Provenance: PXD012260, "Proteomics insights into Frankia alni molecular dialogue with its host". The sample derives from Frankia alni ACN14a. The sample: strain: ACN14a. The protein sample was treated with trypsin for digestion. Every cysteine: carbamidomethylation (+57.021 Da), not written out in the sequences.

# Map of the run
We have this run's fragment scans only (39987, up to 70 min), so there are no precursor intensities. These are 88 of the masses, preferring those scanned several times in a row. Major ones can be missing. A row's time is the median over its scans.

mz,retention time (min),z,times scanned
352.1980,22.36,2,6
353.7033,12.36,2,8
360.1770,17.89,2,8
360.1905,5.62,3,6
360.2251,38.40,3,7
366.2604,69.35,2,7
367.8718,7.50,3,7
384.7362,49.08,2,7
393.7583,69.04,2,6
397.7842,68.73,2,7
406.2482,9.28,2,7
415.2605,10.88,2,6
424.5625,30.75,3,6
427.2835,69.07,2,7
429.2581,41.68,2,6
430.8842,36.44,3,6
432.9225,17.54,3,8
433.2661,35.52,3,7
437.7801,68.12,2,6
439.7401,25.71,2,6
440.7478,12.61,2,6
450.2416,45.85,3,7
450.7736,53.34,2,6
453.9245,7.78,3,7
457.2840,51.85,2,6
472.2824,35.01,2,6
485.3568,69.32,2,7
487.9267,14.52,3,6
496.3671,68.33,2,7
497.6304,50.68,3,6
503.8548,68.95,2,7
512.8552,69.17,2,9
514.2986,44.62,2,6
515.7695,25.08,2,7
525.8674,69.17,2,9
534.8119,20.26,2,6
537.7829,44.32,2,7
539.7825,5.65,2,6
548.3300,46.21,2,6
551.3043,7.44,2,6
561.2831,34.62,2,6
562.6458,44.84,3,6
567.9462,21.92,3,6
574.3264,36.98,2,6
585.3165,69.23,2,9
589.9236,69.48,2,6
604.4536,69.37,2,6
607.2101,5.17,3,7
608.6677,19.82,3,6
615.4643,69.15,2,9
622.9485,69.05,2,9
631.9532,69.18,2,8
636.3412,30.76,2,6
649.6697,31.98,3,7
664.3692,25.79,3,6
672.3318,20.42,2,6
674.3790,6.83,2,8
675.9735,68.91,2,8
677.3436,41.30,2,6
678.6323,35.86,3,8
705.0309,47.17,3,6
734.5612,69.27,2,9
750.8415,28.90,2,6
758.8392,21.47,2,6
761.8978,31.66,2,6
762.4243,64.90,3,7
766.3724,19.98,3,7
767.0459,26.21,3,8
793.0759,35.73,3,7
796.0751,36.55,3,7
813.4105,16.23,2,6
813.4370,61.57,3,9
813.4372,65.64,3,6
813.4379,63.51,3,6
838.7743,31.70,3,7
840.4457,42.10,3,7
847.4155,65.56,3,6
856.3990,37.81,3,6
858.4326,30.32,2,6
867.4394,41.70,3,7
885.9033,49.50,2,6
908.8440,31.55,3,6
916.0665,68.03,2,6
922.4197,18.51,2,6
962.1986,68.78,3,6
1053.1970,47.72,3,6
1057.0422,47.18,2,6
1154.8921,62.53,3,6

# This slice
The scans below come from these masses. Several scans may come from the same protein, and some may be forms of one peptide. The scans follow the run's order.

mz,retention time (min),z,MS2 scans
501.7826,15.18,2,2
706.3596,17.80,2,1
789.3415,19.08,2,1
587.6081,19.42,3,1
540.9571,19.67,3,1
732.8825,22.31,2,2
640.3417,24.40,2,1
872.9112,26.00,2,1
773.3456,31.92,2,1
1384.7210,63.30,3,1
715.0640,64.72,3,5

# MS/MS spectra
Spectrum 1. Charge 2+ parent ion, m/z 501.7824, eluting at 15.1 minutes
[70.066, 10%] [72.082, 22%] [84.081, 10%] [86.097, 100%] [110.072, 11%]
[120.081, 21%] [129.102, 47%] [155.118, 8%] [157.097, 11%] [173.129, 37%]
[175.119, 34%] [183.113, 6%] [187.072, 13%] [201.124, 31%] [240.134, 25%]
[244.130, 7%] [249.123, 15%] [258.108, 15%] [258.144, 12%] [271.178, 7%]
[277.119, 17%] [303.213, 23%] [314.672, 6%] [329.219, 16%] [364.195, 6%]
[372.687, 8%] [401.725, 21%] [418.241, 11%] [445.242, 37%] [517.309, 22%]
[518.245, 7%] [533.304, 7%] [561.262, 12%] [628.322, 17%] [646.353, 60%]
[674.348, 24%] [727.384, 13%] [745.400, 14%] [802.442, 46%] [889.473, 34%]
Peptide candidates:
  LSGVEVDRK - secure, 99%
Assigned peaks: 72.082 immonium V; 84.081 immonium K-NH3; 86.097 immonium L/I; 129.102 y1-H2O; 157.097 internal-GV; 173.129 a2; 183.113 b2-H2O; 201.124 b2; 240.134 b3-H2O; 244.130 internal-SGV; 258.144 b3; 303.213 y2; 314.672 y5-H2O++; 401.725 y7++; 418.241 y3; 445.242 y8++; 517.309 y4; 646.353 y5; 802.442 y7; 889.473 y8

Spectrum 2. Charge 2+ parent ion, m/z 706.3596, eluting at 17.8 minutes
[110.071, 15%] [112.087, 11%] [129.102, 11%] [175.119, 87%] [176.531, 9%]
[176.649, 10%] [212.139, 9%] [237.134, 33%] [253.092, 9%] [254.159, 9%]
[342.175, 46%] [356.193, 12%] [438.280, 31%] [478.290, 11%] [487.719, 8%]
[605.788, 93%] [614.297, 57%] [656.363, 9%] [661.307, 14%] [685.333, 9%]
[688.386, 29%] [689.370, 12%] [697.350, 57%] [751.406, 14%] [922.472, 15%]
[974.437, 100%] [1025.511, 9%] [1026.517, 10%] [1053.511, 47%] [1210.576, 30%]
Peptide candidates:
  LAPRPSEGGGMPSR - probable, 90%
Assigned peaks: 112.087 immonium R-NH3; 175.119 y1; 254.159 internal-PR; 342.175 y3-NH3; 438.280 b4; 487.719 y10++; 605.788 y12-NH3++; 614.297 y12++; 661.307 y7; 697.350 p-H2O++; 751.406 b7; 922.472 b10; 974.437 y10; 1025.511 a11; 1026.517 a11 isotope; 1053.511 b11

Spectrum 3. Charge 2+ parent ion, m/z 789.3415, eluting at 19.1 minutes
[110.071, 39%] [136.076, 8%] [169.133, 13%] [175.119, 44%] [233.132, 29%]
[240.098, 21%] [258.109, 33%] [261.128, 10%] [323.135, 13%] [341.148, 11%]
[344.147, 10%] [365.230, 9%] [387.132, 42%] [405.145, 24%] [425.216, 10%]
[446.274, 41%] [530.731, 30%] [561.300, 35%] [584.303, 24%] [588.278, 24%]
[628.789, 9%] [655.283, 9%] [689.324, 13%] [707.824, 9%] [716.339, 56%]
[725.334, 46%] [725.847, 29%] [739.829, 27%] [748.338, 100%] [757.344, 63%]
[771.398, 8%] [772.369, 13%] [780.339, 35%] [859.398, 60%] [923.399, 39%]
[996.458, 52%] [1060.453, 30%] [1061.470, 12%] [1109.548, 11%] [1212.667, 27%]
Peptide candidates:
  EQM(ox)LHSM(ox)TYSYR - secure, 99%
Assigned peaks: 110.071 immonium H; 136.076 immonium Y; 175.119 y1; 240.098 b2-H2O; 258.109 b2; 341.148 b3-CH4SO; 387.132 b3-H2O; 405.145 b3; 425.216 y3; 530.731 y8++; 588.278 y4; 655.283 b5; 689.324 y5; 757.344 p-CH4SO++; 772.369 y6-CH4SO; 780.339 p-H2O++; 859.398 y7-CH4SO; 923.399 y7; 996.458 y8-CH4SO; 1060.453 y8

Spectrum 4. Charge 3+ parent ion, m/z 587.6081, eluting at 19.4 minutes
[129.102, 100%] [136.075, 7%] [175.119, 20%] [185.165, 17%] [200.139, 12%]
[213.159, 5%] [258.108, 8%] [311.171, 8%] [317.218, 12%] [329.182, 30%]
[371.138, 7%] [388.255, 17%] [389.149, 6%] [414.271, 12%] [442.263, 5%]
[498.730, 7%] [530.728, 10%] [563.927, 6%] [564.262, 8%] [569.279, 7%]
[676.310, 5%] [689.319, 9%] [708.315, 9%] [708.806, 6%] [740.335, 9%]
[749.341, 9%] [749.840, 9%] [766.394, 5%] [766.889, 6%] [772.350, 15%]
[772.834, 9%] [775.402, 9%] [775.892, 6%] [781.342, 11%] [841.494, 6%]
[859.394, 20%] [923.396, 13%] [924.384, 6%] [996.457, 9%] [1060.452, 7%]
Compared with scan 3, the neutral mass is about 183.13 Da heavier. Recurring here: that scan's y1, y5, y7, y8 and y8++.
Peptide candidates:
  AKEQMLHSM(ox)TYSYR - probable, 90%
Assigned peaks: 136.075 immonium Y; 175.119 y1; 200.139 b2; 311.171 b3-H2O; 329.182 b3; 371.138 internal-EQM-H2O; 389.149 internal-EQM; 498.730 y8-CH4SO++; 530.728 y8++; 563.927 y13+++; 564.262 y13+++ isotope; 689.319 y5; 708.315 y11-NH3++; 749.341 y12-CH4SO++; 749.840 y12-CH4SO++ isotope; 772.834 y12-NH3++; 781.342 y12++; 859.394 y7-CH4SO; 923.396 y7; 996.457 y8-CH4SO; 1060.452 y8

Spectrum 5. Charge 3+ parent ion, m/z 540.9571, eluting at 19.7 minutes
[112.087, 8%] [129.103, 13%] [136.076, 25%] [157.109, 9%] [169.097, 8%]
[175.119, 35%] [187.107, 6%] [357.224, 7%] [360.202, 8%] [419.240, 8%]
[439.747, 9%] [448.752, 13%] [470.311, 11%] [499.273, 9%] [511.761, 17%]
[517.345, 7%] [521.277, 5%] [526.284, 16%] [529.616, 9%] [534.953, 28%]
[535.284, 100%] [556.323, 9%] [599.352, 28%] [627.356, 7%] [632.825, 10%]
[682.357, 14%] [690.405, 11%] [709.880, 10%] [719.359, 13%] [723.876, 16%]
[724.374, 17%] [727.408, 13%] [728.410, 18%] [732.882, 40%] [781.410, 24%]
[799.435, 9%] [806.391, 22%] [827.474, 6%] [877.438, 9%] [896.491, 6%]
Peptide candidates:
  RTVLEQASGYRGQR - secure, 99%
Assigned peaks: 112.087 immonium R-NH3; 136.076 immonium Y; 157.109 y1-H2O; 175.119 y1; 357.224 b3; 360.202 y3; 470.311 b4; 499.273 y4-NH3; 511.761 y9++; 534.953 p-H2O+++; 535.284 p-NH3+++; 599.352 b5; 632.825 y11++; 682.357 y12++; 719.359 y6-NH3; 723.876 b13++; 724.374 y13-NH3++; 727.408 b6; 732.882 y13++; 806.391 y7-NH3

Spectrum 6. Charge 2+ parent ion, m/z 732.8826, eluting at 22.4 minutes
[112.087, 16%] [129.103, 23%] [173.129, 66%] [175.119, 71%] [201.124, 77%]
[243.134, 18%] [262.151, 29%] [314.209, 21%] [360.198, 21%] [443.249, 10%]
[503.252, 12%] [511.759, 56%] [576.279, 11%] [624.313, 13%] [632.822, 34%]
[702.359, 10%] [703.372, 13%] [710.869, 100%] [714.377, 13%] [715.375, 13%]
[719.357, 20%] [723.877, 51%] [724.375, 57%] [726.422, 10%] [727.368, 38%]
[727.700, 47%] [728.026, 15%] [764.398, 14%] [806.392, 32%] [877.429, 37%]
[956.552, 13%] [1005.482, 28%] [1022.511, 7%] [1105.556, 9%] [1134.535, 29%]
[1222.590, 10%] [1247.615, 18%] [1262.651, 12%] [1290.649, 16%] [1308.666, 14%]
Relative to scan 5, the neutral mass is about 156.10 Da lighter. Shared peaks include that scan's y1, y3, y9++ and y11++. Shifted by that mass: that scan's b3 to 201.124 (b2 here), b4 to 314.209 (b3 here), b5 to 443.249 (b4 here).
Peptide candidates:
  TVLEQASGYRGQR - probable, 90%
Assigned peaks: 112.087 immonium R-NH3; 173.129 a2; 175.119 y1; 201.124 b2; 243.134 internal-LE; 314.209 b3; 360.198 y3; 443.249 b4; 503.252 y9-NH3++; 511.759 y9++; 576.279 y10++; 624.313 y11-NH3++; 632.822 y11++; 719.357 y6-NH3; 723.877 p-H2O++; 724.375 p-NH3++; 806.392 y7-NH3; 877.429 y8-NH3; 1005.482 y9-NH3; 1022.511 y9; 1105.556 b10; 1134.535 y10-NH3; 1247.615 y11-NH3; 1262.651 a12; 1290.649 b12

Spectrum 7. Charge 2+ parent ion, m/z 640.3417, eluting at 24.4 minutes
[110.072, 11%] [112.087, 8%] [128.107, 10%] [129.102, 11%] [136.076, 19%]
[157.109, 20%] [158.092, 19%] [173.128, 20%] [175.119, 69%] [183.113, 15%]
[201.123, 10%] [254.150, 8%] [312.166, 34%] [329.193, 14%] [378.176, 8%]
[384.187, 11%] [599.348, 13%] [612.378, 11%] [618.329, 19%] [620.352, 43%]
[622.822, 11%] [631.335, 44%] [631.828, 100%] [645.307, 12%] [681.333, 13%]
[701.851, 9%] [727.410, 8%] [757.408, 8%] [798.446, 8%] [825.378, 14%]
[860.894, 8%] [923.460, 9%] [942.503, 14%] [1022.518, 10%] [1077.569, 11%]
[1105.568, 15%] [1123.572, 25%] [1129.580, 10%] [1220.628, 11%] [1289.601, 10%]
Relative to scan 5, the neutral mass is about 341.18 Da lighter. Recurring here: scan 5's b5, b6 and y1.
Peptide candidates:
  RTVLEQASGYR - secure, 99%
Assigned peaks: 112.087 immonium R-NH3; 136.076 immonium Y; 157.109 y1-H2O; 158.092 y1-NH3; 173.128 internal-TV-CO; 175.119 y1; 183.113 internal-TV-H2O; 201.123 internal-TV; 378.176 y3-NH3; 599.348 b5; 631.335 p-H2O++; 631.828 p-NH3++; 681.333 y6; 727.410 b6; 798.446 b7; 923.460 y8; 942.503 b9; 1022.518 y9; 1077.569 a10; 1105.568 b10; 1123.572 y10

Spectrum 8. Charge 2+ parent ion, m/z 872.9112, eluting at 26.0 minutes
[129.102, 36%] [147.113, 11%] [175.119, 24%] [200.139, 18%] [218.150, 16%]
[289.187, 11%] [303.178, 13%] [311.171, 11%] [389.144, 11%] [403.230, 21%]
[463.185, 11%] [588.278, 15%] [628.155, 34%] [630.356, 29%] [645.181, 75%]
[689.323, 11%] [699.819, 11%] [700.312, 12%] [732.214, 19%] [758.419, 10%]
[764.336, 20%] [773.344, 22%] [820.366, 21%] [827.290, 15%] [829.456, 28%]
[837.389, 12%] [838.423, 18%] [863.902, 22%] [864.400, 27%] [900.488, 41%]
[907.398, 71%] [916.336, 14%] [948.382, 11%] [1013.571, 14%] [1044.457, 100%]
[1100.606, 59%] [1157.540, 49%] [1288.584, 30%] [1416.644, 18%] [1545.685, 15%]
Relative to scan 4, this peptide measures about 15.99 Da lighter. The peaks in common include scan 4's b2, y1 and y5. Shifted by that mass, divided by the ion's charge: scan 4's y7 to 907.398, y8 to 1044.457, y12++ to 773.344.
Peptide candidates:
  AKEQMLHSMTYSYR - secure, 99%
Assigned peaks: 175.119 y1; 200.139 b2; 311.171 b3-H2O; 588.278 b5; 689.323 y5; 699.819 y11-H2O++; 700.312 y11-NH3++; 764.336 y12-H2O++; 773.344 y12++; 820.366 y6; 837.389 y13++; 838.423 b7; 863.902 p-H2O++; 864.400 p-NH3++; 907.398 y7; 1044.457 y8; 1157.540 b10; 1288.584 y10; 1416.644 y11; 1545.685 y12

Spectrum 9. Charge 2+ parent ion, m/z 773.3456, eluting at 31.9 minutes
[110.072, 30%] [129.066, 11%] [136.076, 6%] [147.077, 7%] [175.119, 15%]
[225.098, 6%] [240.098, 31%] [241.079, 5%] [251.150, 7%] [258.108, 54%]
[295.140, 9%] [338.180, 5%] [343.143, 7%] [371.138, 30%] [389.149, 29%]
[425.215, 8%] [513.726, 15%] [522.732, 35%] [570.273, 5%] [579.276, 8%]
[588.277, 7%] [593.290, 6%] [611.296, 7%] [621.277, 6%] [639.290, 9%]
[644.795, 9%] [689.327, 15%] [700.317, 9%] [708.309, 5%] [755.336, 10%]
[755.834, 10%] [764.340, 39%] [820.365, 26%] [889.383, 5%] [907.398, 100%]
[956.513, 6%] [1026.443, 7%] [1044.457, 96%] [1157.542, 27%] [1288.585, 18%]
Compared with scan 3, this peptide measures about 31.99 Da lighter. The peaks in common include scan 3's b2, y1, y3, y4 and y5.
Peptide candidates:
  EQMLHSMTYSYR - secure, 99%
Assigned peaks: 110.072 immonium H; 136.076 immonium Y; 175.119 y1; 225.098 internal-HS; 240.098 b2-H2O; 241.079 b2-NH3; 251.150 internal-LH; 258.108 b2; 338.180 y2; 371.138 b3-H2O; 389.149 b3; 425.215 y3; 513.726 y8-H2O++; 522.732 y8++; 570.273 y4-H2O; 579.276 y9++; 588.277 y4; 611.296 a5; 621.277 b5-H2O; 639.290 b5; 644.795 y10++; 689.327 y5; 700.317 y11-NH3++; 708.309 b6-H2O; 764.340 p-H2O++; 820.365 y6; 889.383 y7-H2O; 907.398 y7; 1026.443 y8-H2O; 1044.457 y8; 1157.542 y9; 1288.585 y10

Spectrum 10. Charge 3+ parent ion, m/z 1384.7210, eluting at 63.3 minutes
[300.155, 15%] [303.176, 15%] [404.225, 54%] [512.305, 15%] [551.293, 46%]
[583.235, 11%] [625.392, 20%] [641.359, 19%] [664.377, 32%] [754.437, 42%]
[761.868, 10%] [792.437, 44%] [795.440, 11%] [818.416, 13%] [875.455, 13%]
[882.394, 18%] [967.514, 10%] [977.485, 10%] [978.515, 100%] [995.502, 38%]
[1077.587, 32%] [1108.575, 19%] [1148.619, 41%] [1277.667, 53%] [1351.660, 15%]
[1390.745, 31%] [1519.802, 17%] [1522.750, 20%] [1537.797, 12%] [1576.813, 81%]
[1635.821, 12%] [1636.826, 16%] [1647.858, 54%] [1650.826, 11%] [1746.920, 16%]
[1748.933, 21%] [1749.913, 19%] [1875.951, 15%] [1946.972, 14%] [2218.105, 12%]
Peptide candidates:
  LIVEGIEPGSPEDWLILAGDVAEVAGEIEAVWQLFTQR at M+2 - secure, 99%
Assigned peaks: 300.155 internal-EGI; 303.176 y2; 404.225 y3; 512.305 b5; 551.293 y4; 583.235 internal-PGSPED; 625.392 b6; 664.377 y5; 754.437 b7; 792.437 y6; 978.515 y7; 1077.587 y8; 1148.619 y9; 1277.667 y10; 1390.745 y11; 1519.802 y12; 1522.750 b14; 1576.813 y13; 1635.821 b15; 1636.826 b15 isotope; 1647.858 y14; 1746.920 y15; 1748.933 b16; 1875.951 y16; 1946.972 y17; 2218.105 y20

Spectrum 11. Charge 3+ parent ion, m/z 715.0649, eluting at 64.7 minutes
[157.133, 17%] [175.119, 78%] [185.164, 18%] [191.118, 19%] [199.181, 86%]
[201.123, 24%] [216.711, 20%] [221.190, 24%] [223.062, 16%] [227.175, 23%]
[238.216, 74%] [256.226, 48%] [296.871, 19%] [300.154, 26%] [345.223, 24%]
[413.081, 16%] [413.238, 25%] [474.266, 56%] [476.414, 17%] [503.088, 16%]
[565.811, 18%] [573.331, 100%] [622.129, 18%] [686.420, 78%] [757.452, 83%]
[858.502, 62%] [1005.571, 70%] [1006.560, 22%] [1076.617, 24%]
Peptide candidates:
  ILADLAVNDAAAFTALVEVAR - secure, 99%
Assigned peaks: 175.119 y1; 199.181 a2; 227.175 b2; 300.154 internal-LAD; 345.223 y3; 413.238 b4; 474.266 y4; 565.811 y11-NH3++; 573.331 y5; 686.420 y6; 757.452 y7; 858.502 y8; 1005.571 y9; 1076.617 y10

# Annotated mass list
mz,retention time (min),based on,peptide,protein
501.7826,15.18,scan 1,LSGVEVDRK,rplT
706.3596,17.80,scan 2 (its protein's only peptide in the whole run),LAPRPSEGGGMPSR,phoD (rests on one peptide)
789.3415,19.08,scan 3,EQM(ox)LHSM(ox)TYSYR,rplT
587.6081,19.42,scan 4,AKEQMLHSM(ox)TYSYR,rplT
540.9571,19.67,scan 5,RTVLEQASGYRGQR,rplT
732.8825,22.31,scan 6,TVLEQASGYRGQR,rplT
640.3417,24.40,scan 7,RTVLEQASGYR,rplT
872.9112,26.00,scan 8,AKEQMLHSMTYSYR,rplT
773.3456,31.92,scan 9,EQMLHSMTYSYR,rplT
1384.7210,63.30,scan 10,LIVEGIEPGSPEDWLILAGDVAEVAGEIEAVWQLFTQR at M+2,Metallo-phosphos-hydrolase (Q0RNC7)
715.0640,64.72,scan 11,ILADLAVNDAAAFTALVEVAR,rplT

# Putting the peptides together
- Scans 1, 3, 4, 5, 6, 7, 8, 9 and 11: 7 peptides of Large ribosomal subunit protein bL20 (rplT, Q0RFA0). These scans cover residues 15-28, 35-48 and 85-114 of its 126 residues.